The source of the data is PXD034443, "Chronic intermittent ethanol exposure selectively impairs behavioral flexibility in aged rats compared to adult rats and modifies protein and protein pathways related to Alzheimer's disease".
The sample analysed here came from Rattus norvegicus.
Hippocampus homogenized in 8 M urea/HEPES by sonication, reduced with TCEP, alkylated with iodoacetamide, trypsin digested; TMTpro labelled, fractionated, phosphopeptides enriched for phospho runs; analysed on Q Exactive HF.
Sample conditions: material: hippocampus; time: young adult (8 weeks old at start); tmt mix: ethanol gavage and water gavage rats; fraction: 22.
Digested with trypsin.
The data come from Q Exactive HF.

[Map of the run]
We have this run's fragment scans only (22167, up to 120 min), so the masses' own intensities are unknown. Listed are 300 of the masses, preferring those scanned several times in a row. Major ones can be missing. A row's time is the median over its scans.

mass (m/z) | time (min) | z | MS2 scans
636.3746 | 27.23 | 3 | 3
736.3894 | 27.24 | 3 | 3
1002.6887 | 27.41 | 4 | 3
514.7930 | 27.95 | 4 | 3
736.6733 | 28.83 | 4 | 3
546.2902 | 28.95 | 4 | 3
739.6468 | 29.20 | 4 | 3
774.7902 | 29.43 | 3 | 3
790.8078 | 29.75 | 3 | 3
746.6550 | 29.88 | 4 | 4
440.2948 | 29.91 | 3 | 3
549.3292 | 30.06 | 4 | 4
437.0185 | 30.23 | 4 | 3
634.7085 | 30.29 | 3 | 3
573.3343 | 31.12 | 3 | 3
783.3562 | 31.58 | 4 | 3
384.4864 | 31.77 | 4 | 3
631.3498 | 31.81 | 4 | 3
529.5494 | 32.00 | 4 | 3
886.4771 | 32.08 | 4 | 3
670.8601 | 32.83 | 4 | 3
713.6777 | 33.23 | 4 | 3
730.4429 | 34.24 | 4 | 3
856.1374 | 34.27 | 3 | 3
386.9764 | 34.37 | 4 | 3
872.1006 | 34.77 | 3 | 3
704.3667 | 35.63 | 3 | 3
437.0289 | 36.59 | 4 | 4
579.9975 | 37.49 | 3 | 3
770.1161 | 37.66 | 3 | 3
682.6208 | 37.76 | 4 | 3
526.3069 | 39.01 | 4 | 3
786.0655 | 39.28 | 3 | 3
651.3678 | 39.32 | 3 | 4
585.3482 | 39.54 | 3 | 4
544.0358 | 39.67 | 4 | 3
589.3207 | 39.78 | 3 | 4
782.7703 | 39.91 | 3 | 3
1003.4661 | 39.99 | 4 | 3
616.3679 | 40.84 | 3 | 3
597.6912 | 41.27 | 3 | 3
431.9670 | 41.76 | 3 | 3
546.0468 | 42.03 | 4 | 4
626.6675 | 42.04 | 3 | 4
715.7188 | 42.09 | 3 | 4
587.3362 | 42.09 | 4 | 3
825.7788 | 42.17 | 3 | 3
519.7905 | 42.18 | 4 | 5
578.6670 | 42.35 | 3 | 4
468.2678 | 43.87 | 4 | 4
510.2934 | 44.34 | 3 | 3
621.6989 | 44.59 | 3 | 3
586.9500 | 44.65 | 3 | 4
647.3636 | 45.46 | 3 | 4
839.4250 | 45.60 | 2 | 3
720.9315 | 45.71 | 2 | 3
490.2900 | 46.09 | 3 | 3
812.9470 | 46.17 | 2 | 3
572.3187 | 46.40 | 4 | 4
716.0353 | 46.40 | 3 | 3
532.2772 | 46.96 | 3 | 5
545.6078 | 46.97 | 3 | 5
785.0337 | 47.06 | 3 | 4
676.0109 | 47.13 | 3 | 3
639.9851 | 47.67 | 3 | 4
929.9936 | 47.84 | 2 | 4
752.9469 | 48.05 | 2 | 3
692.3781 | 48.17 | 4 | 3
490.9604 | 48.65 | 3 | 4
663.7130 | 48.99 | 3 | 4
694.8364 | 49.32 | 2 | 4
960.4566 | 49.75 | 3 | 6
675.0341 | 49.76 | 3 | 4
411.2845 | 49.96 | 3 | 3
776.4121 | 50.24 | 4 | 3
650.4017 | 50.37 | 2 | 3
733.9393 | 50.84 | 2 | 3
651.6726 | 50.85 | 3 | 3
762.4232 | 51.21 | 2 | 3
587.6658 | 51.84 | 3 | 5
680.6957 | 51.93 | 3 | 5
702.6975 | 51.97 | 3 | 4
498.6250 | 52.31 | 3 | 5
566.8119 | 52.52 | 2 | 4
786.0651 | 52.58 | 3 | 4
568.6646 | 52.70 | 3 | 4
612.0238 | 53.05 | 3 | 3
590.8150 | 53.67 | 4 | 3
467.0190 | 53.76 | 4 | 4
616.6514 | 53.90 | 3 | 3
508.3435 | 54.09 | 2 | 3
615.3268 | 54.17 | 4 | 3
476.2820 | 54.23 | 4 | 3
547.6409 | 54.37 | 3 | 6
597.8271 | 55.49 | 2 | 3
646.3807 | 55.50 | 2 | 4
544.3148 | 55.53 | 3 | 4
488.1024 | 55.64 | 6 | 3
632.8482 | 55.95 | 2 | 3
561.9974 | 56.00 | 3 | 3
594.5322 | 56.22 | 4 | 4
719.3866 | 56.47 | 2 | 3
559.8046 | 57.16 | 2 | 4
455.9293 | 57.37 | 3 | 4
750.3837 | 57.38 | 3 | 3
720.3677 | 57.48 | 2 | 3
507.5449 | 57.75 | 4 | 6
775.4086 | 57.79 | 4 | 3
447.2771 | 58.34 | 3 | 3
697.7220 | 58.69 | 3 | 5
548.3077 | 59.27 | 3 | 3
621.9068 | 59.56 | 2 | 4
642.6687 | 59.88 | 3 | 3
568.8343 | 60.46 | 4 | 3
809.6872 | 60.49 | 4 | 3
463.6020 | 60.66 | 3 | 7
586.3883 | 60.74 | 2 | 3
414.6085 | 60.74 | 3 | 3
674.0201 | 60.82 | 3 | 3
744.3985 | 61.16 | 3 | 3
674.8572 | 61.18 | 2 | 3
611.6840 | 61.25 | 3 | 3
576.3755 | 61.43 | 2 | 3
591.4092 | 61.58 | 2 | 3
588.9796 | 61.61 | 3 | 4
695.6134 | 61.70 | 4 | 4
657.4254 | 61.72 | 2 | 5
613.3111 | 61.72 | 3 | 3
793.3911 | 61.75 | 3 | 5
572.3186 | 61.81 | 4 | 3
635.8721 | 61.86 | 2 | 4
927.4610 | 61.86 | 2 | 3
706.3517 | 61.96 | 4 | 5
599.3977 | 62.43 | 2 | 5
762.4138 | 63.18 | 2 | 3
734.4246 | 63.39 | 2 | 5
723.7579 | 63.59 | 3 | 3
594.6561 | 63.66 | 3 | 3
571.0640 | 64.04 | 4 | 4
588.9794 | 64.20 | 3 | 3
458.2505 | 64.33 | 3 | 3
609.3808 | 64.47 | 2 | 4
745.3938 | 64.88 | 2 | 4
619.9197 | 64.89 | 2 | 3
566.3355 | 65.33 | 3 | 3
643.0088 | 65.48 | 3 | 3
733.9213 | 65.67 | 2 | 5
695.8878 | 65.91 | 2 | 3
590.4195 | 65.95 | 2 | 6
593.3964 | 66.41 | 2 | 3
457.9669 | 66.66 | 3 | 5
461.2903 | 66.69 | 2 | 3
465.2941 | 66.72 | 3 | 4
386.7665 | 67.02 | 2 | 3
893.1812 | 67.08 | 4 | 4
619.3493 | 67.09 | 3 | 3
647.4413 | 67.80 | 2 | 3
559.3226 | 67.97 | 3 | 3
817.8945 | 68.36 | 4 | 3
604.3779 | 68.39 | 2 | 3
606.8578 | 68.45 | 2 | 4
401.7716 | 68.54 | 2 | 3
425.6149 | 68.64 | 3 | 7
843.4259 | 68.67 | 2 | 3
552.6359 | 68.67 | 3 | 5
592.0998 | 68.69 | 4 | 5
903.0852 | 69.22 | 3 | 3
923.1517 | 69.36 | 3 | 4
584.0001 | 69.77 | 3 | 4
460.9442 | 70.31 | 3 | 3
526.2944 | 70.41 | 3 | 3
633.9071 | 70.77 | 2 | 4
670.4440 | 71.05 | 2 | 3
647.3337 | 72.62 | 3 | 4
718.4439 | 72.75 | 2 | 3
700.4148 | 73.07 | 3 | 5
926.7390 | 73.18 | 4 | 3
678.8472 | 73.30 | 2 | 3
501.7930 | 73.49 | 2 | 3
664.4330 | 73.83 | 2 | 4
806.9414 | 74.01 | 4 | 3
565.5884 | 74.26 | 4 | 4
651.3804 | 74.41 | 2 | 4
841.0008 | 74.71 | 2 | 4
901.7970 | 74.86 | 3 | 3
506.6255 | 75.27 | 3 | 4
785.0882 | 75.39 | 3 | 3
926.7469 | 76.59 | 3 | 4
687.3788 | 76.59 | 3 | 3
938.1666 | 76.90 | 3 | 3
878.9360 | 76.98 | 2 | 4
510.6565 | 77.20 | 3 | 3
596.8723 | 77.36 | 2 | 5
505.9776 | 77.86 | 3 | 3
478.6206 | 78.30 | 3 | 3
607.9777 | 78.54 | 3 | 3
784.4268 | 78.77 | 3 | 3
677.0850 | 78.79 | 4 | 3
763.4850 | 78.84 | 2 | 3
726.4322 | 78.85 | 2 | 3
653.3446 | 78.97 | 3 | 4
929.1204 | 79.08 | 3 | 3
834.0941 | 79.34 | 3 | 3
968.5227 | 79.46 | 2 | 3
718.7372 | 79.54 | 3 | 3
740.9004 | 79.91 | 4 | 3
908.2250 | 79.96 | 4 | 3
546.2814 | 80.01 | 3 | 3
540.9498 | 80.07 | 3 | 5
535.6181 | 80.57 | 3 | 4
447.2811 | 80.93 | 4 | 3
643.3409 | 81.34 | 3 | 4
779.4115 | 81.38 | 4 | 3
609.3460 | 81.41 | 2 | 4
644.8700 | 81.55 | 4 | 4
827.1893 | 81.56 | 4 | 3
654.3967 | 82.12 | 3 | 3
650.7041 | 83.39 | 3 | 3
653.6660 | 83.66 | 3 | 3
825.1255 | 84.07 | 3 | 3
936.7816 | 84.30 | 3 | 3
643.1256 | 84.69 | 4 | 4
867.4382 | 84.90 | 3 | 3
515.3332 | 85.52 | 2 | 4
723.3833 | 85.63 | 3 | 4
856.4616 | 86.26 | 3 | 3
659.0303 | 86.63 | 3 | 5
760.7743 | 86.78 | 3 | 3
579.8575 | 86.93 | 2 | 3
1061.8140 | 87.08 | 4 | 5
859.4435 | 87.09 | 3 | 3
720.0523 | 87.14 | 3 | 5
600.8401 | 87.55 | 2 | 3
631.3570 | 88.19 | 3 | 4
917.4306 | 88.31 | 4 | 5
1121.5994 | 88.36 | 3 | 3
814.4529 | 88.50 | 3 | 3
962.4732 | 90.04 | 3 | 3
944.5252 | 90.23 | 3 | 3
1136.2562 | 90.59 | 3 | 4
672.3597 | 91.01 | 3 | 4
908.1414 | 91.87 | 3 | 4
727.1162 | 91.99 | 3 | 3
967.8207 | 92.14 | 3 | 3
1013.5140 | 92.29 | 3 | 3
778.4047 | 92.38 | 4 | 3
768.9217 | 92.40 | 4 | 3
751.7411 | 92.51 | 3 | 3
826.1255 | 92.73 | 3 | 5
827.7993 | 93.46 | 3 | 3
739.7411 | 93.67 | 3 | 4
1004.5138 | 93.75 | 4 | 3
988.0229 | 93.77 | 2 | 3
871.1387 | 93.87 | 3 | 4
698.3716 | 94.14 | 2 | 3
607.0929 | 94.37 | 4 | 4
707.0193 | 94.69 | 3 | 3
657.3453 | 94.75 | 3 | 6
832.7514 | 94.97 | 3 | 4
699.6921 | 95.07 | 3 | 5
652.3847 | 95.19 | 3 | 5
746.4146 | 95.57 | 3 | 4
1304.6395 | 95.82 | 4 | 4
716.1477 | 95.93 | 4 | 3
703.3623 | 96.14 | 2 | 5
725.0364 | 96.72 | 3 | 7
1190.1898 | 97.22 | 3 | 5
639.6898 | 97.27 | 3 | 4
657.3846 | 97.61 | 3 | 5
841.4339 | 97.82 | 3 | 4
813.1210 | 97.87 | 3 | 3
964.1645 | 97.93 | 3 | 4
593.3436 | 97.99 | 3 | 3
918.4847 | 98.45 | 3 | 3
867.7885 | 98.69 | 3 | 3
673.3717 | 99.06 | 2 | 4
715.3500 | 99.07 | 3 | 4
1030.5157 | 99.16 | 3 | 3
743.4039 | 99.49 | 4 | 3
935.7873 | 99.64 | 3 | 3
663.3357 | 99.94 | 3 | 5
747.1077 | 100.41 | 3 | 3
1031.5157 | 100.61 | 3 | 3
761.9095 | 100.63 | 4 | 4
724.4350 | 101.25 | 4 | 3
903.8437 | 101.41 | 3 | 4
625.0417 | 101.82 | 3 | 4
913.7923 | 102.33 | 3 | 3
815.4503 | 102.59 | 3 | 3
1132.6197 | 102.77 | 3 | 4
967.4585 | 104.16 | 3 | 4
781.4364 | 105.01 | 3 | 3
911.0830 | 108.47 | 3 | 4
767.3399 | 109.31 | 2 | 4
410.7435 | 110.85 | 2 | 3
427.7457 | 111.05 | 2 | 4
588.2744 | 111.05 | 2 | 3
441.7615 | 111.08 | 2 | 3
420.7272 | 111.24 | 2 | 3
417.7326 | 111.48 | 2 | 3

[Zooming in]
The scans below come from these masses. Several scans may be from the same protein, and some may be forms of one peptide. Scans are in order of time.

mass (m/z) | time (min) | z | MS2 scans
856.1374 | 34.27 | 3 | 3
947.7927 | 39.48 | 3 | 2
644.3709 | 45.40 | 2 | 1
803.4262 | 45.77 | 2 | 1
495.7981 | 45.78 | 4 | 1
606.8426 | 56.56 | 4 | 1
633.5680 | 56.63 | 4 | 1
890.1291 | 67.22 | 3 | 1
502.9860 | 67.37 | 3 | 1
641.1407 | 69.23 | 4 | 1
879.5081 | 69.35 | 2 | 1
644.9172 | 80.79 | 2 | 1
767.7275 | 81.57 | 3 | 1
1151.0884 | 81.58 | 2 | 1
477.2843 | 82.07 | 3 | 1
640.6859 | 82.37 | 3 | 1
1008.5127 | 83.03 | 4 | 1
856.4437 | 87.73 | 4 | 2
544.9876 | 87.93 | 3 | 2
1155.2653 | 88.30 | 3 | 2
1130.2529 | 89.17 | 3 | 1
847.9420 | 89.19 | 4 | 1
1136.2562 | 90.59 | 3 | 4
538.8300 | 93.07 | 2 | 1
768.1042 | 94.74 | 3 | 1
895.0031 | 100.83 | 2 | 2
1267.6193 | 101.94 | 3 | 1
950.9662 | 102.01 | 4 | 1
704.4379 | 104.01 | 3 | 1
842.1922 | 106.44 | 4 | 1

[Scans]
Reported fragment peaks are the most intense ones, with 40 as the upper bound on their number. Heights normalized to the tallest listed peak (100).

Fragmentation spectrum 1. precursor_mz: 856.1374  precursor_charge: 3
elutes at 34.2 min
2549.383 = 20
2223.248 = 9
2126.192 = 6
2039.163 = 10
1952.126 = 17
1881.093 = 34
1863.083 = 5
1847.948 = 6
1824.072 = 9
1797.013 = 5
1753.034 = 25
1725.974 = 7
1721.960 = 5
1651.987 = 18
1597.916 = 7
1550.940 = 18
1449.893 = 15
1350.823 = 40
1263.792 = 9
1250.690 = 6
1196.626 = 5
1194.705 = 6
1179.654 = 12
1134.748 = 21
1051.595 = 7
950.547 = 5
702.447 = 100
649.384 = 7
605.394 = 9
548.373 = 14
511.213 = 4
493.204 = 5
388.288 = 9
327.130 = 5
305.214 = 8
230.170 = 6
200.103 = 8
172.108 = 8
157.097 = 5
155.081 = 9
Candidate sequences: {"QASGPSSAGATTTVSEK(+304.21)PGPK(+304.21)": 0.99}
Peaks accounted for: 702.447 [y4]; 1350.823 [y7]; 1881.093 [y13]; 1753.034 [y11]; 1134.748 [y5]; 1651.987 [y10]; 1550.940 [y9]; 1952.126 [y14]; 1449.893 [y8]; 548.373 [y2]; 2039.163 [y15]; 1824.072 [y12]; 2223.248 [y17]; 605.394 [y3]; 1263.792 [y6]; 155.081 [int(GP)]; 172.108 [a2]; 305.214 [cleaved tag]; 200.103 [b2]; 649.384 [int(SEK(+304.21))]; 2126.192 [y16]; 327.130 [b4-17]; 1863.083 [y13-18]; 511.213 [b6-17]

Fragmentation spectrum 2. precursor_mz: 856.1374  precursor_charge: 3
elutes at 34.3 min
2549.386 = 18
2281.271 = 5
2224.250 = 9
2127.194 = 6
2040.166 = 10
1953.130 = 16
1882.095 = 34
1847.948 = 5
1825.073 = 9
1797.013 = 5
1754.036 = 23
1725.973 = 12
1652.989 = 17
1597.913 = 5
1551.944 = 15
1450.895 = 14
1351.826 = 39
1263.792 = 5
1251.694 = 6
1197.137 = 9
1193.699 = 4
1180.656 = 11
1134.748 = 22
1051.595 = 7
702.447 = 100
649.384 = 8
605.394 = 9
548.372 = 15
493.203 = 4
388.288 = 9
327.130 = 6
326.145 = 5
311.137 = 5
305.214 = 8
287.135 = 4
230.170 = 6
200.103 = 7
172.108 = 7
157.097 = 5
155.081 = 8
The same precursor as scan 1 and at about the same time. Shared peaks include that scan's b2, y2, y3, y4, y5 and y6.
Candidate sequences: {"QASGPSSAGATTTVSEK(+304.21)PGPK(+304.21)": 0.90}
Peaks accounted for: 702.447 [y4]; 1134.748 [y5]; 548.372 [y2]; 605.394 [y3]; 649.384 [int(SEK(+304.21))]; 305.214 [cleaved tag]; 172.108 [a2]; 200.103 [b2]; 327.130 [b4-17]; 1263.792 [y6]; 326.145 [b4-18]; 287.135 [b3]

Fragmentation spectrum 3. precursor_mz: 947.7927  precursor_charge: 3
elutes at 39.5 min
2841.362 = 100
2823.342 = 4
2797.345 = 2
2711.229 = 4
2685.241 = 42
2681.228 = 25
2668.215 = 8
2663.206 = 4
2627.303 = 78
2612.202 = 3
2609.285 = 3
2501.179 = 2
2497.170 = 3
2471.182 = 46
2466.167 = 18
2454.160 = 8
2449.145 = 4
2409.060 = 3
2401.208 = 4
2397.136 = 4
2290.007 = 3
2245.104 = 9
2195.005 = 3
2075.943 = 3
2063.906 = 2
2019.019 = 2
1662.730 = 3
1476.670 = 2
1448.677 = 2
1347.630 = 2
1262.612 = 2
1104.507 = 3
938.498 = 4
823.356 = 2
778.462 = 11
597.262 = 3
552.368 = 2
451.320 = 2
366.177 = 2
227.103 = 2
Candidate sequences: {"(+42.01)-GDPERPEAARPEEGEQLC(+57.02)PETK(+304.21)": 0.99}
Peaks accounted for: 2841.362 [prec]; 2627.303 [y20]; 778.462 [y4]; 2245.104 [y17]; 2401.208 [y18]; 938.498 [y5]; 2290.007 [b20]; 2609.285 [y20-18]; 597.262 [b5]; 1104.507 [b10-17]; 1662.730 [b15]; 552.368 [y2]; 1448.677 [a13]; 823.356 [b7]; 451.320 [y1]; 2063.906 [b18]; 1476.670 [b13]; 2019.019 [y15]; 1347.630 [b12]

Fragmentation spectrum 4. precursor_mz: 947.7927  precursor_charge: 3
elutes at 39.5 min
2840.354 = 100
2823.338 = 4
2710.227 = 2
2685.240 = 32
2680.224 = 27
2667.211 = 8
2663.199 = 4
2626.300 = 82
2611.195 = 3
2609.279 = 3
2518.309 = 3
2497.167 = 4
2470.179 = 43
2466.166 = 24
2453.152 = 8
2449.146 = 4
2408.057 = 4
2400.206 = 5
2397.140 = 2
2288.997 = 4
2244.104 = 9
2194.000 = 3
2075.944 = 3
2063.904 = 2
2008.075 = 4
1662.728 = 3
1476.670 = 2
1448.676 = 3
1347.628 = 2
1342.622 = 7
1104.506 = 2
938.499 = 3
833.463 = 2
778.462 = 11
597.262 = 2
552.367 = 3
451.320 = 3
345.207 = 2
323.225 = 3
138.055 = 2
The same precursor as scan 3 and at about the same time. Shared peaks include that scan's b12, b13, b15, b18, y1, y2, y4 and y5.
Candidate sequences: {"(+42.01)-GDPERPEAARPEEGEQLC(+57.02)PETK(+304.21)": 0.90}
Peaks accounted for: 778.462 [y4]; 1448.676 [a13]; 2609.279 [y20-18]; 1662.728 [b15]; 552.367 [y2]; 938.499 [y5]; 451.320 [y1]; 597.262 [b5]; 2063.904 [b18]; 1104.506 [b10-17]; 1347.628 [b12]; 1476.670 [b13]

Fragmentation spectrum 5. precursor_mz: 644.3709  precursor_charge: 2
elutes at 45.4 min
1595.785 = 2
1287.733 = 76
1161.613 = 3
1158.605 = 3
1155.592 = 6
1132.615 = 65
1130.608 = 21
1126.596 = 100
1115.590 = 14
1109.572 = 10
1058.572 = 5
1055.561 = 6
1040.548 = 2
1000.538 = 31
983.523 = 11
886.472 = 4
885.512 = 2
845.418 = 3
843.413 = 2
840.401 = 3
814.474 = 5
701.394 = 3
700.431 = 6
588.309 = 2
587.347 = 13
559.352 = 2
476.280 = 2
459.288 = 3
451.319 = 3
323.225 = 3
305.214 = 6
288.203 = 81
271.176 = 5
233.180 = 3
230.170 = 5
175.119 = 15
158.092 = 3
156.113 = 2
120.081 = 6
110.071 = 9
Candidate sequences: {"(+304.21)-PGQLNADLR": 0.99}
Peaks accounted for: 288.203 [y2]; 1287.733 [prec]; 1000.538 [b7]; 175.119 [y1]; 587.347 [b3]; 305.214 [cleaved tag]; 700.431 [b4]; 814.474 [b5]; 271.176 [y2-17]; 886.472 [y8]; 158.092 [y1-17]; 701.394 [y6]; 459.288 [b2]; 885.512 [b6]; 559.352 [a3]; 588.309 [y5]

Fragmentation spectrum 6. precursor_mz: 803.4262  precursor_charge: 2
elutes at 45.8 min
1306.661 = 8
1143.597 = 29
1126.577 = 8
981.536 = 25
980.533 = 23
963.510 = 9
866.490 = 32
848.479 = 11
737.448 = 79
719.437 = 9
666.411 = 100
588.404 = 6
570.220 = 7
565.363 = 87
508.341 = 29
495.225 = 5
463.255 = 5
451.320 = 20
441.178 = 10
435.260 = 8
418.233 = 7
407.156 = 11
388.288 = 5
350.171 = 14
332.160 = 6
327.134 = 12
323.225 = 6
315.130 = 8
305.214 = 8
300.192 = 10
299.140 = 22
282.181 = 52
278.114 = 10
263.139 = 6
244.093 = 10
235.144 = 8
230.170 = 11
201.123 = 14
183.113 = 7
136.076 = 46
Candidate sequences: {"ISVYYNEATGGK(+304.21)": 0.99}
Peaks accounted for: 666.411 [y4]; 565.363 [y3]; 737.448 [y5]; 282.181 [b3-18]; 136.076 [Y immonium]; 866.490 [y6]; 508.341 [y2]; 1143.597 [y8]; 981.536 [y7 M+1]; 980.533 [y7]; 299.140 [int(YY-28)]; 451.320 [y1]; 350.171 [int(SVY)]; 201.123 [b2]; 327.134 [int(YY)]; 848.479 [y6-18]; 407.156 [int(YNE)]; 300.192 [b3]; 244.093 [int(NE)]; 278.114 [int(YN)]; 441.178 [int(YYN)]; 719.437 [y5-18]; 963.510 [y7-17]; 435.260 [a4]; 1306.661 [y9]; 305.214 [cleaved tag]; 235.144 [int(VY-28)]; 1126.577 [y8-17]; 315.130 [int(NEA)]; 183.113 [b2-18]; 570.220 [int(YYNE)]; 263.139 [int(VY)]; 332.160 [int(SVY-18)]; 463.255 [b4]

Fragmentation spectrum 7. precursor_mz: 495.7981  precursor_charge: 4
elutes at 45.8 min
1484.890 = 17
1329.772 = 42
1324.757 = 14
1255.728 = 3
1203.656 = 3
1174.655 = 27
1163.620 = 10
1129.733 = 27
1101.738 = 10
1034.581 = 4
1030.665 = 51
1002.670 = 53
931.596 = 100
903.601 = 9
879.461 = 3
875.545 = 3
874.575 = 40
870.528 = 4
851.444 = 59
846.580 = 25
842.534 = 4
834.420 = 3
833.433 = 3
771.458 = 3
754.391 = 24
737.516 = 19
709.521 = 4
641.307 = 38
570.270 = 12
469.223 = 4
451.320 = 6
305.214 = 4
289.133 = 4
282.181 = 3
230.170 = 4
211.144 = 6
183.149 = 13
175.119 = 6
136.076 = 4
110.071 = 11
Candidate sequences: {"(+304.21)-K(+304.21)HGVVPLATYMR": 0.99}
Peaks accounted for: 931.596 [b3]; 851.444 [y7]; 1002.670 [a4]; 1030.665 [b4]; 874.575 [b2]; 641.307 [y5]; 1129.733 [b5]; 846.580 [a2]; 754.391 [y6]; 737.516 [b1]; 183.149 [int(PL-28)]; 570.270 [y4]; 110.071 [H immonium]; 1101.738 [a5]; 903.601 [a3]; 175.119 [y1]; 211.144 [int(PL)]; 469.223 [y3]; 305.214 [cleaved tag]; 709.521 [a1]; 289.133 [y2-17]; 136.076 [Y immonium]; 282.181 [int(PLA)]; 834.420 [y7-17]; 833.433 [y7-18]

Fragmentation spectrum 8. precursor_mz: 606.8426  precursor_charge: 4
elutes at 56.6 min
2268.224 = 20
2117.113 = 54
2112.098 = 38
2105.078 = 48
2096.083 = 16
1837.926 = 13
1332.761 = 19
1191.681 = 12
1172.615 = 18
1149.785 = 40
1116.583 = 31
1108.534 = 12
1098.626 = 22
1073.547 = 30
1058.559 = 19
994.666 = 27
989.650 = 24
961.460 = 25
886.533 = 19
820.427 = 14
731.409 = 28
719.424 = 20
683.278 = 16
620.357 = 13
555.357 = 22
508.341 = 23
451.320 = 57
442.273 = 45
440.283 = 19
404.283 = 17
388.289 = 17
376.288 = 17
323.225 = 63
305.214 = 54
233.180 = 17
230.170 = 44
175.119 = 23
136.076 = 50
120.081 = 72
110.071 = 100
Candidate sequences: none found

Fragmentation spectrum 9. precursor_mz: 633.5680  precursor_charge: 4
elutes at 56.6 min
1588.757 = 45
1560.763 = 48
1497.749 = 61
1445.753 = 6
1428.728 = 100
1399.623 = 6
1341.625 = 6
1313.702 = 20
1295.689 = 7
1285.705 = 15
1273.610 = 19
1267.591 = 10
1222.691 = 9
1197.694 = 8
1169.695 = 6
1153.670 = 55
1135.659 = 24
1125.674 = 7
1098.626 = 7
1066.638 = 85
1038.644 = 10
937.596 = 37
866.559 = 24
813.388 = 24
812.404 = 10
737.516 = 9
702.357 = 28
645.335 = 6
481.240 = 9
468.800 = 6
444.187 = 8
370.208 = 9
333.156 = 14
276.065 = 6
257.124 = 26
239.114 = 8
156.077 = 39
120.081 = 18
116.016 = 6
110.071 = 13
Candidate sequences: {"(+304.21)-K(+304.21)EAESC(+57.02)DC(+57.02)LQGFQLTH": 0.99}
Peaks accounted for: 1428.728 [b7]; 1066.638 [b4]; 1153.670 [b5]; 1560.763 [a8]; 1588.757 [b8]; 156.077 [y1]; 937.596 [b3]; 702.357 [y6]; 257.124 [y2]; 1135.659 [b5-18]; 866.559 [b2]; 813.388 [y7-17]; 1313.702 [b6]; 120.081 [F immonium]; 1285.705 [a6]; 333.156 [int(QGF)]; 110.071 [H immonium]; 812.404 [y7-18]; 1038.644 [a4]; 481.240 [y4-17]; 370.208 [y3]; 737.516 [b1]; 239.114 [y2-18]; 1295.689 [b6-18]; 1125.674 [a5]; 645.335 [y5]; 276.065 [int(C(+57.02)D)]

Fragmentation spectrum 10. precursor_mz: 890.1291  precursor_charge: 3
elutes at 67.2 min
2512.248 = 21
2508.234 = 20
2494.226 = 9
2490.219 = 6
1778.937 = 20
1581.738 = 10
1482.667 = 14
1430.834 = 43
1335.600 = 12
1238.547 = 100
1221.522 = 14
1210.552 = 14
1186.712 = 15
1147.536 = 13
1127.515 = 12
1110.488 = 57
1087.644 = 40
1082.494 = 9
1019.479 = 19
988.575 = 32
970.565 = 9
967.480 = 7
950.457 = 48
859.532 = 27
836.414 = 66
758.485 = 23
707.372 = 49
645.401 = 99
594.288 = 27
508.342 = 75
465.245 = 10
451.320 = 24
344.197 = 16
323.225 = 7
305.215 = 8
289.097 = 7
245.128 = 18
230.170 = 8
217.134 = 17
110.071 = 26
Candidate sequences: {"(+304.21)-C(+57.02)ELENC(+57.02)QPFVVETLHGK(+304.21)": 0.99}
Peaks accounted for: 1238.547 [b7]; 645.401 [y3]; 508.342 [y2]; 836.414 [b4]; 1110.488 [b6]; 707.372 [b3]; 950.457 [b5]; 1430.834 [y10]; 1087.644 [y7]; 988.575 [y6]; 859.532 [y5]; 594.288 [b2]; 110.071 [H immonium]; 451.320 [y1]; 758.485 [y4]; 245.128 [int(PF)]; 217.134 [int(PF-28)]; 344.197 [int(PFV)]; 1186.712 [y8]; 1221.522 [b7-17]; 1210.552 [a7]; 1482.667 [b9]; 1335.600 [b8]; 465.245 [b1]; 1581.738 [b10]; 970.565 [y6-18]; 1082.494 [a6]; 305.215 [cleaved tag]; 289.097 [int(C(+57.02)Q)]

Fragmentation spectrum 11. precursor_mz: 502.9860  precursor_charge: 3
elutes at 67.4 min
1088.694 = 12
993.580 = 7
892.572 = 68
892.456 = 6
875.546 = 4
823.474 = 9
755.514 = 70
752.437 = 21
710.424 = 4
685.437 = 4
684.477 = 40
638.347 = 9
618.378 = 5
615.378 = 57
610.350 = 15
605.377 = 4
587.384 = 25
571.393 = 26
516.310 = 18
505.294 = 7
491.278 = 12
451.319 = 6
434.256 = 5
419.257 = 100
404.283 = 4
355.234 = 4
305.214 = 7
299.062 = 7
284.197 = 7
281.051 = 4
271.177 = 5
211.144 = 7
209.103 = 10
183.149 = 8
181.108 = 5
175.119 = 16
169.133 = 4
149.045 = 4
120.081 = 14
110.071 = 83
Candidate sequences: {"(+304.21)-NPVHAIGLLIR": 0.99}
Peaks accounted for: 419.257 [b1]; 110.071 [H immonium]; 755.514 [y7]; 892.572 [y8]; 615.378 [b3]; 684.477 [y6]; 571.393 [y5]; 587.384 [a3]; 752.437 [b4]; 516.310 [b2]; 175.119 [y1]; 1088.694 [y10]; 209.103 [int(HA)]; 823.474 [b5]; 305.214 [cleaved tag]; 993.580 [b7]; 284.197 [int(IGL)]; 271.177 [y2-17]; 181.108 [int(HA-28)]; 875.546 [y8-17]; 355.234 [int(AIGL)]

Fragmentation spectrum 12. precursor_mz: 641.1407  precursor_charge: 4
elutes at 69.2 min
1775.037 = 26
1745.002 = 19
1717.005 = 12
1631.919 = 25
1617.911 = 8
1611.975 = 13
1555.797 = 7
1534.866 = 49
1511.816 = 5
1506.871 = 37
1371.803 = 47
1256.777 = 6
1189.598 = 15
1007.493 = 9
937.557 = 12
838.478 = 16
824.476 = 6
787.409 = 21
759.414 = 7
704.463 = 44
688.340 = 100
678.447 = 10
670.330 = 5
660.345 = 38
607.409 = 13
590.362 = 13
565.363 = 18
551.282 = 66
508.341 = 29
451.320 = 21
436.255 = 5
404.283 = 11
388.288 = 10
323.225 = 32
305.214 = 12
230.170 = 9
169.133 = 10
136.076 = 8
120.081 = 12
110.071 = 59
Candidate sequences: {"(+304.21)-VWPHK(+304.21)DYPLIPVGK(+304.21)": 0.99}
Peaks accounted for: 110.071 [H immonium]; 1534.866 [b7]; 1371.803 [b6]; 704.463 [y4]; 1506.871 [a7]; 508.341 [y2]; 1631.919 [b8]; 451.320 [y1]; 1745.002 [b9]; 607.409 [y3]; 590.362 [b2]; 1717.005 [a9]; 305.214 [cleaved tag]; 404.283 [b1]; 136.076 [Y immonium]; 1256.777 [b5]; 824.476 [b4]

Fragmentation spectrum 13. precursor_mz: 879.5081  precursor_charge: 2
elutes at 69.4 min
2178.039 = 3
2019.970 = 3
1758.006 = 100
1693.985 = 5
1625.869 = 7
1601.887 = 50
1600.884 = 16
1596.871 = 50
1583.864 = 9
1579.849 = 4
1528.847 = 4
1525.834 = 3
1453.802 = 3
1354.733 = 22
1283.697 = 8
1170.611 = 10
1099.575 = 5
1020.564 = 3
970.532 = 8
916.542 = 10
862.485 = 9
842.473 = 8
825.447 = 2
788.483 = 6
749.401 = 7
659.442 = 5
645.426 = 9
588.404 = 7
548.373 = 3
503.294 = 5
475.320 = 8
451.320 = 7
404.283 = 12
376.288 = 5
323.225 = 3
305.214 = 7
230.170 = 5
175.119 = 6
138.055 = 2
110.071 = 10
Candidate sequences: {"(+304.21)-VALAEQPLENTIR": 0.99}
Peaks accounted for: 1758.006 [prec]; 1354.733 [y12]; 404.283 [b1]; 1170.611 [y10]; 916.542 [b6]; 475.320 [b2]; 842.473 [y7]; 970.532 [y8]; 1283.697 [y11]; 305.214 [cleaved tag]; 588.404 [b3]; 175.119 [y1]; 788.483 [b5]; 503.294 [y4]; 376.288 [a1]; 1099.575 [y9]; 659.442 [b4]; 825.447 [y7-17]

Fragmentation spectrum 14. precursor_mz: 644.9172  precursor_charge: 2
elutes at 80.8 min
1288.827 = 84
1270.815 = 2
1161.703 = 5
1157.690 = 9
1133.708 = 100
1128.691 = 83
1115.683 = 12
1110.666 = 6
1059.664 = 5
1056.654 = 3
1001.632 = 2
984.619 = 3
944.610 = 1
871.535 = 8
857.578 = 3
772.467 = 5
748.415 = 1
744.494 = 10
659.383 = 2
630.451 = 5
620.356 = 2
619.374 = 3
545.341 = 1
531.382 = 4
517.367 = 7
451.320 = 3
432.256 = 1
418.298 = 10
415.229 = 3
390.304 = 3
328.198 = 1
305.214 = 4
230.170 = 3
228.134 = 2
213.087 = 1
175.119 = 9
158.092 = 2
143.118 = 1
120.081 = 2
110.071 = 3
Candidate sequences: {"(+304.21)-LVINISGLR": 0.99}
Peaks accounted for: 1288.827 [prec]; 744.494 [b4]; 418.298 [b1]; 175.119 [y1]; 871.535 [y8]; 517.367 [b2]; 630.451 [b3]; 772.467 [y7]; 305.214 [cleaved tag]; 390.304 [a1]; 857.578 [b5]; 415.229 [y4-17]; 1001.632 [b7]; 659.383 [y6]; 158.092 [y1-17]; 944.610 [b6]; 328.198 [y3-17]; 432.256 [y4]; 545.341 [y5]

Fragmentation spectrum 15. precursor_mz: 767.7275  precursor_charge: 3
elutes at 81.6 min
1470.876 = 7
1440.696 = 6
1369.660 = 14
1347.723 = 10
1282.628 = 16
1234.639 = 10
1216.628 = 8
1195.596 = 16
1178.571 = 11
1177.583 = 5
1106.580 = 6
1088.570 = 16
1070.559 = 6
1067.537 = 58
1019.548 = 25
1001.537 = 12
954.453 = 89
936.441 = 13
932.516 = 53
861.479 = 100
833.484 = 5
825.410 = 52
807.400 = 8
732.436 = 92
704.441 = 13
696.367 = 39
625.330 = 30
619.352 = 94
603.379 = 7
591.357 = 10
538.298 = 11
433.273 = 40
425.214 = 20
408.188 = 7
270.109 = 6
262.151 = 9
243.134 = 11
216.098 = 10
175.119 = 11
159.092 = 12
Candidate sequences: {"(+304.21)-QWLEASSQLEEASIYSR": 0.99}
Peaks accounted for: 861.479 [b4]; 619.352 [b2]; 732.436 [b3]; 954.453 [y8]; 1067.537 [y9]; 932.516 [b5]; 825.410 [y7]; 433.273 [b1]; 696.367 [y6]; 625.330 [y5]; 1019.548 [b6]; 425.214 [y3]; 1282.628 [y11]; 1195.596 [y10]; 1088.570 [b7-18]; 1369.660 [y12]; 936.441 [y8-18]; 704.441 [a3]; 159.092 [W immonium]; 1001.537 [b6-18]; 1178.571 [y10-17]; 243.134 [int(LE)]; 538.298 [y4]; 175.119 [y1]; 591.357 [a2]; 216.098 [int(SQ)]; 1234.639 [b8]; 1347.723 [b9]; 262.151 [y2]; 1216.628 [b8-18]; 807.400 [y7-18]; 408.188 [y3-17]; 1106.580 [b7]; 1440.696 [y13]; 833.484 [a4]; 1177.583 [y10-18]

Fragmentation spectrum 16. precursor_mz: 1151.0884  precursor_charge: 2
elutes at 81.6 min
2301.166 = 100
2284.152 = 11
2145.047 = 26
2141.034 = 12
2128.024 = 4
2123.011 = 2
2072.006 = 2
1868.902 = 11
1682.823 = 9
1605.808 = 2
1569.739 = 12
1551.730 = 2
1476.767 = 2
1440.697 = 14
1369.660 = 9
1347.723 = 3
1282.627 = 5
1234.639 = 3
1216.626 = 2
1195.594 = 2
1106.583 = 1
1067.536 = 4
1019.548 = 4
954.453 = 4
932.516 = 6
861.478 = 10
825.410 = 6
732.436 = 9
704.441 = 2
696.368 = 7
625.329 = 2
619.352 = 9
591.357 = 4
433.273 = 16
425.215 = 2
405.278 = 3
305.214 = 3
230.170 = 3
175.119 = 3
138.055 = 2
Same neutral mass as scan 15, at another charge and at about the same time. The peaks in common include that scan's y6, y7, y8, y9, y10, y11, y12 and y13.
Candidate sequences: {"(+304.21)-QWLEASSQLEEASIYSR": 0.99}
Peaks accounted for: 2301.166 [prec]; 433.273 [b1]; 1440.697 [y13]; 1569.739 [y14]; 1868.902 [y16]; 861.478 [b4]; 1682.823 [y15]; 1369.660 [y12]; 732.436 [b3]; 619.352 [b2]; 696.368 [y6]; 825.410 [y7]; 932.516 [b5]; 1282.627 [y11]; 1067.536 [y9]; 1019.548 [b6]; 954.453 [y8]; 591.357 [a2]; 305.214 [cleaved tag]; 405.278 [a1]; 1347.723 [b9]; 1234.639 [b8]; 175.119 [y1]; 1195.594 [y10]; 625.329 [y5]; 1476.767 [b10]; 425.215 [y3]; 704.441 [a3]; 1216.626 [b8-18]; 1605.808 [b11]; 1551.730 [y14-18]; 1106.583 [b7]

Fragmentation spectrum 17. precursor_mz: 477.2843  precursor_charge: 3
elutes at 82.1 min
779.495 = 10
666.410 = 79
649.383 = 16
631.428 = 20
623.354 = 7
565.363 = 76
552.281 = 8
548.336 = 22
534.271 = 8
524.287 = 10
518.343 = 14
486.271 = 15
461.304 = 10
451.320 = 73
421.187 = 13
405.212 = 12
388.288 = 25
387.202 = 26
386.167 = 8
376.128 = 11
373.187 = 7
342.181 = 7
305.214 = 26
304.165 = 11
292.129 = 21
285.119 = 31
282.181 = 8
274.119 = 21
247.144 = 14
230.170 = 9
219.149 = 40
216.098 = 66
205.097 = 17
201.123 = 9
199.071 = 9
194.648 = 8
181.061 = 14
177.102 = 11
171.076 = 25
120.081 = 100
Candidate sequences: {"VFGFSLITNK(+304.21)": 0.99}
Peaks accounted for: 120.081 [F immonium]; 666.410 [y3]; 565.363 [y2]; 451.320 [y1]; 216.098 [int(TN)]; 219.149 [a2]; 305.214 [cleaved tag]; 548.336 [y2-17]; 274.119 [int(GFS-18)]; 292.129 [int(GFS)]; 205.097 [int(FG)]; 649.383 [y3-17]; 247.144 [b2]; 405.212 [int(GFSL)]; 177.102 [int(FG-28)]; 304.165 [b3]; 779.495 [y4]; 201.123 [int(SL)]

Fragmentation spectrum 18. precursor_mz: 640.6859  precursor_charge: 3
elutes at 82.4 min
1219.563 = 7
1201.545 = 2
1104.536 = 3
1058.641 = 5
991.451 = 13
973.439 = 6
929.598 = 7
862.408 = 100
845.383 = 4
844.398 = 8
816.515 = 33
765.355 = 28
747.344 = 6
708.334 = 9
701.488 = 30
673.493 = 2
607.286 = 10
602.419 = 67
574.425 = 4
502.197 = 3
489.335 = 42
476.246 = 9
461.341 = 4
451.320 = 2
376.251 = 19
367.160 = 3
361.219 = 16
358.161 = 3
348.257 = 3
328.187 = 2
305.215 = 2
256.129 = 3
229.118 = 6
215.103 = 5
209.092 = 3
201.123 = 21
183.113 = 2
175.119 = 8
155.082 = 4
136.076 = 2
Candidate sequences: {"(+304.21)-AILVDLEPGTMDSVR": 0.99}
Peaks accounted for: 862.408 [y8]; 602.419 [b3]; 489.335 [b2]; 816.515 [b5]; 701.488 [b4]; 765.355 [y7]; 201.123 [int(DL-28)]; 376.251 [b1]; 361.219 [y3]; 991.451 [y9]; 607.286 [y5]; 708.334 [y6]; 476.246 [y4]; 844.398 [y8-18]; 175.119 [y1]; 1219.563 [y11]; 929.598 [b6]; 229.118 [int(DL)]; 973.439 [y9-18]; 747.344 [y7-18]; 1058.641 [b7]; 215.103 [int(VD)]; 155.082 [int(PG)]; 845.383 [y8-17]; 461.341 [a2]; 574.425 [a3]; 1104.536 [y10]; 256.129 [int(PGT)]; 502.197 [int(PGTMD)]; 348.257 [a1]; 358.161 [int(DLE)]; 673.493 [a4]; 305.215 [cleaved tag]; 328.187 [int(LVD)]; 1201.545 [y11-18]

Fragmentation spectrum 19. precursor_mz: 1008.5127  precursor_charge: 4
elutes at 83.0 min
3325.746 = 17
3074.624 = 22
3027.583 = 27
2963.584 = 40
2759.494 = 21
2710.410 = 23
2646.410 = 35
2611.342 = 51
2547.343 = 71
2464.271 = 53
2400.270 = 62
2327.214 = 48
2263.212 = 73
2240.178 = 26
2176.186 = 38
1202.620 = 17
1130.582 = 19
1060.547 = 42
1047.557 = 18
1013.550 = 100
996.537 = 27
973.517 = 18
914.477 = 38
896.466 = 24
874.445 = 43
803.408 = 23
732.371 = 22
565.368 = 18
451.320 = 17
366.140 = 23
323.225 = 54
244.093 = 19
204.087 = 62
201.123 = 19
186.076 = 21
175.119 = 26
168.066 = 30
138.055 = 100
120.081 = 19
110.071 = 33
Candidate sequences: no peptide assigned

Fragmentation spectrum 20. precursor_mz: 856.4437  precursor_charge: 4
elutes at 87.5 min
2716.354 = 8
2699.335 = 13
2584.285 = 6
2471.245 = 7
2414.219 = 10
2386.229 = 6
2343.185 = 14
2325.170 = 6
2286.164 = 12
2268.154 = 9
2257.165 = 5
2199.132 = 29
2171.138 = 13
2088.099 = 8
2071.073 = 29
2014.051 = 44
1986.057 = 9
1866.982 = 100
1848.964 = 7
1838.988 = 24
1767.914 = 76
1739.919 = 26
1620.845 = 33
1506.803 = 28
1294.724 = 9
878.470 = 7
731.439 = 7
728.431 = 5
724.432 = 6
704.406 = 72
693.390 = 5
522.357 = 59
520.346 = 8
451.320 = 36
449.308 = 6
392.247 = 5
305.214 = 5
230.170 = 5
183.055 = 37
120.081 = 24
Candidate sequences: {"(+304.21)-SGPFGQIFRPDNFVFGQSGAGNNW(+15.99)AK(+304.21)": 0.90}
Peaks accounted for: 1866.982 [b14]; 1767.914 [b13]; 522.357 [y2]; 2014.051 [b15]; 451.320 [y1]; 1620.845 [b12]; 2199.132 [b17]; 2071.073 [b16]; 1506.803 [b11]; 1739.919 [a13]; 1838.988 [a14]; 120.081 [F immonium]; 2343.185 [b19]; 2171.138 [a17]; 2699.335 [b23]; 2286.164 [b18]; 2414.219 [b20]; 1986.057 [a15]; 1294.724 [b9]; 2268.154 [b18-18]; 878.470 [b6]; 2471.245 [b21]; 1848.964 [b14-18]; 2325.170 [b19-18]; 2386.229 [a20]; 724.432 [y3]; 392.247 [b1]; 305.214 [cleaved tag]; 693.390 [b4]

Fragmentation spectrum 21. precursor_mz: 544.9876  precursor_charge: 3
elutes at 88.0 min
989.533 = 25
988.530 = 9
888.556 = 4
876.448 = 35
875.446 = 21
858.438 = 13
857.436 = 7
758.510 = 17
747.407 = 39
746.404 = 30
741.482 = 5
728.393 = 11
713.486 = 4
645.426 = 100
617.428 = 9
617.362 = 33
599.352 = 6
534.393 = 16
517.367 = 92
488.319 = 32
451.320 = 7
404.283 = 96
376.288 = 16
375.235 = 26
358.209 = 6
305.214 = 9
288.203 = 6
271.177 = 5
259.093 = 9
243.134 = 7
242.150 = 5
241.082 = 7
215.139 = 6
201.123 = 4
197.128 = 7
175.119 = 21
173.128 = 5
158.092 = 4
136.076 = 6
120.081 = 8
Candidate sequences: {"(+304.21)-VLQLEEELSLR": 0.99}
Peaks accounted for: 645.426 [b3]; 404.283 [b1]; 517.367 [b2]; 617.362 [y5]; 488.319 [y4]; 746.404 [y6]; 375.235 [y3]; 875.446 [y7]; 175.119 [y1]; 758.510 [b4]; 376.288 [a1]; 728.393 [y6-18]; 617.428 [a3]; 988.530 [y8]; 259.093 [int(EE)]; 305.214 [cleaved tag]; 243.134 [int(LE)]; 857.436 [y7-18]; 241.082 [int(EE-18)]; 288.203 [y2]; 215.139 [int(LE-28)]; 599.352 [y5-18]; 358.209 [y3-17]; 173.128 [int(LS-28)]; 242.150 [int(LQ)]; 741.482 [b4-17]; 271.177 [y2-17]; 201.123 [int(LS)]; 158.092 [y1-17]

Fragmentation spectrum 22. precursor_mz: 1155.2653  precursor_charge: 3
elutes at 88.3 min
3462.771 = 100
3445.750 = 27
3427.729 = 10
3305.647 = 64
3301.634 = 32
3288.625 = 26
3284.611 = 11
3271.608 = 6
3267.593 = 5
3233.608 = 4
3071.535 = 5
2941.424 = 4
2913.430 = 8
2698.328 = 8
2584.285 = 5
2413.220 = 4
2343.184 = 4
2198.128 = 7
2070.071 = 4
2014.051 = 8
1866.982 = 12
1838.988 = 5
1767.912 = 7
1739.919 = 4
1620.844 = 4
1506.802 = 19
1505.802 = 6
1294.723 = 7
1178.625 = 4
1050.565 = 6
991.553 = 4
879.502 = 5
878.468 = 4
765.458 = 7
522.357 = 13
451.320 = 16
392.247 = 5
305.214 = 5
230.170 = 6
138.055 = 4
Candidate sequences: no reliable match

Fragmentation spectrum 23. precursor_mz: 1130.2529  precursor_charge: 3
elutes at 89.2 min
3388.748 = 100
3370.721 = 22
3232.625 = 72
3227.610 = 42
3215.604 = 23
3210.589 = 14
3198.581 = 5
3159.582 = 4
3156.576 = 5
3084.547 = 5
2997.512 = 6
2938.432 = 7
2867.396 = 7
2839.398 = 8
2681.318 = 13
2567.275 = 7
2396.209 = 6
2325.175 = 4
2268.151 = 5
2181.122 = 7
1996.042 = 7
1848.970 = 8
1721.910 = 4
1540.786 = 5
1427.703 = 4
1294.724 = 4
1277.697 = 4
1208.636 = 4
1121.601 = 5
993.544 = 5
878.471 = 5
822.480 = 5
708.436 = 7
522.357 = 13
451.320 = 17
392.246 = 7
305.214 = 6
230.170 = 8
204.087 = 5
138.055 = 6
Relative to scan 20, the neutral mass is about 34.01 Da lighter. Recurring here: scan 20's b1, b6, b9, y1 and y2.
Candidate sequences: {"(+304.21)-SGPFGQIFRPD(-18.01)NFVFGQSGAGNNWAK(+304.21)": 0.80}
Peaks accounted for: 3388.748 [prec]; 451.320 [y1]; 2681.318 [b23]; 522.357 [y2]; 1848.970 [b14]; 2839.398 [a24]; 708.436 [y3]; 2867.396 [b24]; 2181.122 [b17]; 392.246 [b1]; 2567.275 [b22]; 1996.042 [b15]; 2938.432 [b25]; 2997.512 [y25]; 305.214 [cleaved tag]; 2396.209 [b20]; 2268.151 [b18]; 993.544 [y6]; 878.471 [b6]; 1121.601 [y8]; 822.480 [y4]; 1540.786 [y12]; 1294.724 [b9]; 1208.636 [y9]; 2325.175 [b19]; 1277.697 [b9-17]

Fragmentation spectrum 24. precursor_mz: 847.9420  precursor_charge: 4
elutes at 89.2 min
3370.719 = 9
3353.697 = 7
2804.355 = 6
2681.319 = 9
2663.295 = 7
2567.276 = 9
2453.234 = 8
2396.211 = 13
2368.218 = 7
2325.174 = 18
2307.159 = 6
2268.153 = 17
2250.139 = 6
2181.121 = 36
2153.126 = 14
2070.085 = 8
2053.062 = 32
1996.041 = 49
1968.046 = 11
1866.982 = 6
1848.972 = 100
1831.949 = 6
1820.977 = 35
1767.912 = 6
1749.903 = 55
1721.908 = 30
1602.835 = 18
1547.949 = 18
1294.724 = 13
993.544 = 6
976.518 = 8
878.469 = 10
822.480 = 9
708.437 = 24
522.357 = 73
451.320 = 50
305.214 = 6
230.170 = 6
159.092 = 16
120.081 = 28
Candidate sequences: unknown

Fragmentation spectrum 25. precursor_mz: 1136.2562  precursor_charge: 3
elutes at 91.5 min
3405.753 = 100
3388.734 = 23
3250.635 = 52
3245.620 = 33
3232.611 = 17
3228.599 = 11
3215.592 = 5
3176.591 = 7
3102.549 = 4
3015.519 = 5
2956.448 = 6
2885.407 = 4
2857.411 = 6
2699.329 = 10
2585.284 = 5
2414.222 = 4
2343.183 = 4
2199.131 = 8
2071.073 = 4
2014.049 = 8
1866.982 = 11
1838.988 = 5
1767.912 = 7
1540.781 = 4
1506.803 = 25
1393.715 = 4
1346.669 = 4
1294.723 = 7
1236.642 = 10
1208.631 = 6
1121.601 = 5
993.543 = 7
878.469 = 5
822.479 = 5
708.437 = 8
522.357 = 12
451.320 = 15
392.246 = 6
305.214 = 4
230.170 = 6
Compared with scan 20, this peptide measures about 16.00 Da lighter. Shared peaks include scan 20's b15, b16, b17, b19, b20, b23, y1 and y2. Moved by the same mass: scan 20's y3 to 708.437.
Candidate sequences: {"(+304.21)-SGPFGQIFRPDNFVFGQSGAGNNWAK(+304.21)": 0.99}
Peaks accounted for: 1506.803 [b11]; 451.320 [y1]; 522.357 [y2]; 1866.982 [b14]; 2699.329 [b23]; 2014.049 [b15]; 2199.131 [b17]; 708.437 [y3]; 1767.912 [b13]; 993.543 [y6]; 1294.723 [b9]; 1208.631 [y9]; 2857.411 [a24]; 392.246 [b1]; 2956.448 [b25]; 2585.284 [b22]; 1838.988 [a14]; 1121.601 [y8]; 822.479 [y4]; 3015.519 [y25]; 878.469 [b6]; 2885.407 [b24]; 305.214 [cleaved tag]; 2343.183 [b19]; 1540.781 [y12]; 2414.222 [b20]; 2071.073 [b16]; 1393.715 [y11]

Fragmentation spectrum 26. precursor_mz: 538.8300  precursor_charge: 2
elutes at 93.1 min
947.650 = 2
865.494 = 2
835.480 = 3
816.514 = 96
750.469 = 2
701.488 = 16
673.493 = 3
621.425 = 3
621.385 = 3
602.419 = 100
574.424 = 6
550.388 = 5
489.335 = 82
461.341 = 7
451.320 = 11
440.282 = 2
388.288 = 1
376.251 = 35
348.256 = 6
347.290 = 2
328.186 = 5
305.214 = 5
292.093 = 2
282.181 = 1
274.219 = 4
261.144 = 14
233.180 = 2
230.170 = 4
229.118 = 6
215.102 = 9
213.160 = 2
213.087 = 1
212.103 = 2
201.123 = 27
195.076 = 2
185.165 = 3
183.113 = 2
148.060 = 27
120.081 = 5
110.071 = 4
Against scan 18, this peptide measures about 843.39 Da lighter. The peaks in common include that scan's b1, b2, b3, b4 and b5. Moved by the same mass: scan 18's y9 to 148.060 (y1 here), y10 to 261.144 (y2 here).
Candidate sequences: {"(+304.21)-AILVDLE": 0.98}
Peaks accounted for: 602.419 [b3]; 816.514 [b5]; 489.335 [b2]; 376.251 [b1]; 148.060 [y1]; 201.123 [int(DL-28)]; 701.488 [b4]; 261.144 [y2]; 215.102 [int(VD)]; 461.341 [a2]; 229.118 [int(DL)]; 348.256 [a1]; 574.424 [a3]; 328.186 [int(LVD)]; 305.214 [cleaved tag]; 185.165 [int(LV-28)]; 673.493 [a4]; 213.160 [int(LV)]

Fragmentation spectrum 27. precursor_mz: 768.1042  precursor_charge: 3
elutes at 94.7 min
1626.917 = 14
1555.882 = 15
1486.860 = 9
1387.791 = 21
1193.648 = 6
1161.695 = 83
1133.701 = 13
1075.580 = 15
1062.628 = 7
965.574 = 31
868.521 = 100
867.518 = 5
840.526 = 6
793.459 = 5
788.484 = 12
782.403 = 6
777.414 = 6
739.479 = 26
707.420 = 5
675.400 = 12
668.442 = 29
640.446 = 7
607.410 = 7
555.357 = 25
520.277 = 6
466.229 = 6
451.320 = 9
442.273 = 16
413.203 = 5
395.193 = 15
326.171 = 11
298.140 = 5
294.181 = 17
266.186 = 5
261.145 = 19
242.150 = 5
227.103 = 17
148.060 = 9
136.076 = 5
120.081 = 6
Candidate sequences: {"(+304.21)-HLIAEPPVPEVSALQGVLE": 0.99}
Peaks accounted for: 868.521 [b5]; 1161.695 [b8]; 965.574 [b6]; 668.442 [b3]; 739.479 [b4]; 555.357 [b2]; 1387.791 [b10]; 261.145 [y2]; 227.103 [int(EP)]; 294.181 [int(PPV)]; 442.273 [b1]; 395.193 [int(AEPP)]; 1555.882 [b12-18]; 1626.917 [b13-18]; 1133.701 [a8]; 326.171 [int(VPE)]; 1486.860 [b11]; 148.060 [y1]; 1062.628 [b7]; 640.446 [a3]; 520.277 [int(PPVPE)]; 840.526 [a5]; 242.150 [int(LQ)]; 298.140 [int(AEP)]; 413.203 [int(PEVS)]

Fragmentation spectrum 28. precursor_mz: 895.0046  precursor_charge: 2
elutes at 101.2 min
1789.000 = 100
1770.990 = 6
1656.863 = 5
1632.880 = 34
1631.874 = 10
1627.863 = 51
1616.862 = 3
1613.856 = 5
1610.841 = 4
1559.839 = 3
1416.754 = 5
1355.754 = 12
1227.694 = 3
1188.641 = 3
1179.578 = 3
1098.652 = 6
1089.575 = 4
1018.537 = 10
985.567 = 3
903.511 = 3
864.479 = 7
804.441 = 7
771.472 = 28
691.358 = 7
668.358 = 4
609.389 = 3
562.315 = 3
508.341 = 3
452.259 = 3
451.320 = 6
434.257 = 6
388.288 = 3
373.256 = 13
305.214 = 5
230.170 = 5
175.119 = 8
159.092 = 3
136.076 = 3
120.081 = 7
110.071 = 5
Candidate sequences: {"(+304.21)-EGAELVDAVLDVVR": 0.99}
Peaks accounted for: 1789.000 [prec]; 771.472 [y7]; 373.256 [y3]; 1355.754 [y13]; 1018.537 [b7]; 175.119 [y1]; 804.441 [b5]; 691.358 [b4]; 434.257 [b1]; 1098.652 [y10]; 305.214 [cleaved tag]; 1416.754 [b11]; 1089.575 [b8]; 903.511 [b6]; 985.567 [y9]; 1227.694 [y11]; 1188.641 [b9]; 562.315 [b3]

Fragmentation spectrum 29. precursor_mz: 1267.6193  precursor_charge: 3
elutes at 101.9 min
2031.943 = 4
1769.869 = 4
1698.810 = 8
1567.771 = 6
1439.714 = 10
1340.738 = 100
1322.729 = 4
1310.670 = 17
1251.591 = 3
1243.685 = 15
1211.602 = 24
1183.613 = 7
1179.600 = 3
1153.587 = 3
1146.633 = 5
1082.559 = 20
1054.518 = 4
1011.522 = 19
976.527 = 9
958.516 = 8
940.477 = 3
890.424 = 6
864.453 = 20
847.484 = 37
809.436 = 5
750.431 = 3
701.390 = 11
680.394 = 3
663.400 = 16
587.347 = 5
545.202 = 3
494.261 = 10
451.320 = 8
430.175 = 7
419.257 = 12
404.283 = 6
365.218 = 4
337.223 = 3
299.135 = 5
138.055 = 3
Candidate sequences: {"(+304.21)-NPANYFAEVEQMAFDPSNMPPGIEPSPDK(+304.21)": 0.99}
Peaks accounted for: 1340.738 [y10]; 847.484 [y5]; 1211.602 [b8]; 864.453 [b5]; 1082.559 [b7]; 1011.522 [b6]; 1310.670 [b9]; 663.400 [y3]; 1243.685 [y9]; 419.257 [b1]; 701.390 [b4]; 1439.714 [b10]; 494.261 [int(PPGIE)]; 976.527 [y6]; 958.516 [y6-18]; 1698.810 [b12]; 451.320 [y1]; 430.175 [int(PSNM)]; 1183.613 [a8]; 1567.771 [b11]; 299.135 [int(PSN)]; 1146.633 [y8]; 587.347 [b3]; 1322.729 [y10-18]; 365.218 [int(PPGI)]; 2031.943 [b15]; 750.431 [y4]

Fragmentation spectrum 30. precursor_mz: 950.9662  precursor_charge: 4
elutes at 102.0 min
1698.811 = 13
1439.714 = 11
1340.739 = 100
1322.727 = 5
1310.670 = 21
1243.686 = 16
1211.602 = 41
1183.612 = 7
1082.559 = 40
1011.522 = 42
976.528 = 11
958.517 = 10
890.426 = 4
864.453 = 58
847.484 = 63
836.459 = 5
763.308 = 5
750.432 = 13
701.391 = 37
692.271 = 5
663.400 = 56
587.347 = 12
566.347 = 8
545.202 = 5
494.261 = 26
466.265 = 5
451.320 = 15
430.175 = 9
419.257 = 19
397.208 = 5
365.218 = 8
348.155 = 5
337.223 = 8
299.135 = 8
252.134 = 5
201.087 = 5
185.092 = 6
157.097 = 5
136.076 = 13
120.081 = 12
Same neutral mass as scan 29, in a different charge state and at about the same time. Recurring here: scan 29's b12, y1, y3, y4, y5, y6, y9 and y10.
Candidate sequences: {"(+304.21)-NPANYFAEVEQMAFDPSNMPPGIEPSPDK(+304.21)": 0.99}
Peaks accounted for: 1340.739 [y10]; 847.484 [y5]; 864.453 [b5]; 663.400 [y3]; 1011.522 [b6]; 1211.602 [b8]; 1082.559 [b7]; 701.391 [b4]; 494.261 [int(PPGIE)]; 1310.670 [b9]; 419.257 [b1]; 1243.686 [y9]; 451.320 [y1]; 1698.811 [b12]; 750.432 [y4]; 136.076 [Y immonium]; 120.081 [F immonium]; 587.347 [b3]; 976.528 [y6]; 1439.714 [b10]; 958.517 [y6-18]; 430.175 [int(PSNM)]; 299.135 [int(PSN)]; 365.218 [int(PPGI)]; 566.347 [y2]; 1183.612 [a8]; 185.092 [int(PS)]; 348.155 [int(FAE)]; 157.097 [int(PS-28)]; 1322.727 [y10-18]; 201.087 [int(AE)]; 397.208 [int(PGIE)]; 252.134 [int(PPG)]; 836.459 [a5]

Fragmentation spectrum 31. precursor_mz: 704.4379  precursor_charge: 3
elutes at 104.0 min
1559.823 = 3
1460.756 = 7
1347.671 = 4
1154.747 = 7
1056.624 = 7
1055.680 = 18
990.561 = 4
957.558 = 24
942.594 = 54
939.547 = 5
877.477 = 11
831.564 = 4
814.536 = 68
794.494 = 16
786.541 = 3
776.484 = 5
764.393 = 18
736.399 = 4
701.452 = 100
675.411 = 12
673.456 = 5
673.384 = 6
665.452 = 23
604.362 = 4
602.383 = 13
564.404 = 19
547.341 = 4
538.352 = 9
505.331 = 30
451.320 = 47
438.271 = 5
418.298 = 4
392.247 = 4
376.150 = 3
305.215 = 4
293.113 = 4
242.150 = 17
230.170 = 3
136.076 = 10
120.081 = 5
Candidate sequences: not identified

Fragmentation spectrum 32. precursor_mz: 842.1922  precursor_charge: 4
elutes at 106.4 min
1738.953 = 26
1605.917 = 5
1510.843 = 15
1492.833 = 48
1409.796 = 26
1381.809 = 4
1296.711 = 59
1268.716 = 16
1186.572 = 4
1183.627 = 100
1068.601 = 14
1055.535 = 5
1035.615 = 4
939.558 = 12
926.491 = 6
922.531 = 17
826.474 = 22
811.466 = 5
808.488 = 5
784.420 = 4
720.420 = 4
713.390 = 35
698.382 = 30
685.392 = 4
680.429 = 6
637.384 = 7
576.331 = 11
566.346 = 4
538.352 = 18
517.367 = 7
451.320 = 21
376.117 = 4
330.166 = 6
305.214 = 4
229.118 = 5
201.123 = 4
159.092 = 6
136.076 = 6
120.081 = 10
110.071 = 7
Candidate sequences: {"(+304.21)-AAEHILEDLITIDVENVMEDIC(+57.02)SK(+304.21)": 0.99}
Peaks accounted for: 1183.627 [b8]; 1296.711 [b9]; 1492.833 [b11-18]; 713.390 [b4]; 698.382 [y3]; 1409.796 [b10]; 1738.953 [b13]; 826.474 [b5]; 451.320 [y1]; 538.352 [y2]; 1268.716 [a9]; 1510.843 [b11]; 1068.601 [b7]; 939.558 [b6]; 576.331 [b3]; 110.071 [H immonium]; 926.491 [y5]; 330.166 [int(TID)]; 811.466 [y4]; 229.118 [int(DL)]; 1055.535 [y6]; 1605.917 [b12-18]; 1186.572 [y7]; 1381.809 [a10]; 305.214 [cleaved tag]; 201.123 [int(DL-28)]; 376.117 [int(MED)]; 685.392 [a4]

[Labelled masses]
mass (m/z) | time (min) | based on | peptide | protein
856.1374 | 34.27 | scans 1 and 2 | QASGPSSAGATTTVSEK(+304.21)PGPK(+304.21) | Clip2
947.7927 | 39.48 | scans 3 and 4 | (+42.01)-GDPERPEAARPEEGEQLC(+57.02)PETK(+304.21) | Rrm2b
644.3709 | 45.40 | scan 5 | (+304.21)-PGQLNADLR | Tubb5 (or a close relative)
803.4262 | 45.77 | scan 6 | ISVYYNEATGGK(+304.21) | Tubb5
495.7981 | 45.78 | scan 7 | (+304.21)-K(+304.21)HGVVPLATYMR | Rpl21
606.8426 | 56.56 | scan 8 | not assigned | -
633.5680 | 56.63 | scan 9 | (+304.21)-K(+304.21)EAESC(+57.02)DC(+57.02)LQGFQLTH | Tubb5 (or a close relative)
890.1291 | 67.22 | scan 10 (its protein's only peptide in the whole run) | (+304.21)-C(+57.02)ELENC(+57.02)QPFVVETLHGK(+304.21) | Ppat (rests on one peptide)
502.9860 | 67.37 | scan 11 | (+304.21)-NPVHAIGLLIR | Nup160
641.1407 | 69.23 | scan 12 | (+304.21)-VWPHK(+304.21)DYPLIPVGK(+304.21) | Cat
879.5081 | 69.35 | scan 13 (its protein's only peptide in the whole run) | (+304.21)-VALAEQPLENTIR | Mdm1 (rests on one peptide)
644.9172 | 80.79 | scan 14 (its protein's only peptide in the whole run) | (+304.21)-LVINISGLR | Kcna6 (rests on one peptide)
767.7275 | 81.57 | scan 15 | (+304.21)-QWLEASSQLEEASIYSR | Abhd16a
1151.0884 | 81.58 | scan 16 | (+304.21)-QWLEASSQLEEASIYSR | Abhd16a
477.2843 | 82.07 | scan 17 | VFGFSLITNK(+304.21) | Pnp
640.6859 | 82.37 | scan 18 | (+304.21)-AILVDLEPGTMDSVR | Tubb5 (or a close relative)
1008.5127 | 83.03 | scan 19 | not assigned | -
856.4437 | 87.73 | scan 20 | (+304.21)-SGPFGQIFRPDNFVFGQSGAGNNW(+15.99)AK(+304.21) | Tubb5 (or a close relative)
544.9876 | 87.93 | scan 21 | (+304.21)-VLQLEEELSLR | Clip2
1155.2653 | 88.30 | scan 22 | not assigned | -
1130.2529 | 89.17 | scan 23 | (+304.21)-SGPFGQIFRPD(-18.01)NFVFGQSGAGNNWAK(+304.21) (uncertain) | Tubb5 (or a close relative), if the peptide is right
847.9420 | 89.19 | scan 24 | not assigned | -
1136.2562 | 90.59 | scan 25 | (+304.21)-SGPFGQIFRPDNFVFGQSGAGNNWAK(+304.21) | Tubb5 (or a close relative)
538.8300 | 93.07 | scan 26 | (+304.21)-AILVDLE | Tubb5 (or a close relative)
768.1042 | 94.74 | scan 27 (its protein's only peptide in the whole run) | (+304.21)-HLIAEPPVPEVSALQGVLE | Bbs9 (rests on one peptide)
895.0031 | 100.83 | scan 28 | (+304.21)-EGAELVDAVLDVVR | a variant or close relative of Tubb5
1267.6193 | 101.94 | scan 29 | (+304.21)-NPANYFAEVEQMAFDPSNMPPGIEPSPDK(+304.21) | Cat
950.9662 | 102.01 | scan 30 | (+304.21)-NPANYFAEVEQMAFDPSNMPPGIEPSPDK(+304.21) | Cat
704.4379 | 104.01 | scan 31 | not assigned | -
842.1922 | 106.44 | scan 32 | (+304.21)-AAEHILEDLITIDVENVMEDIC(+57.02)SK(+304.21) | Nup160

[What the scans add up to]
- Scans 1, 2 and 21: 2 peptides of CAP-Gly domain-containing linker protein 2 (Clip2, O55156). These scans cover residues 48-68 and 506-516 of its 1046 residues.
- Scans 5, 6, 9, 18, 20, 25, 26 and 28: 7 peptides of Tubulin beta-5 chain (Tubb5, P69897) or of its close relatives. Scan 23 may belong here too.
- Scans 11 and 32: 2 peptides of Nucleoporin 160 (Nup160, D3ZBL6). These scans cover residues 608-631 and 637-647 of its 1406 residues.
- Scans 12, 29 and 30: 2 peptides of Catalase (Cat, P04762). These scans cover residues 302-315 and 321-349 of its 527 residues.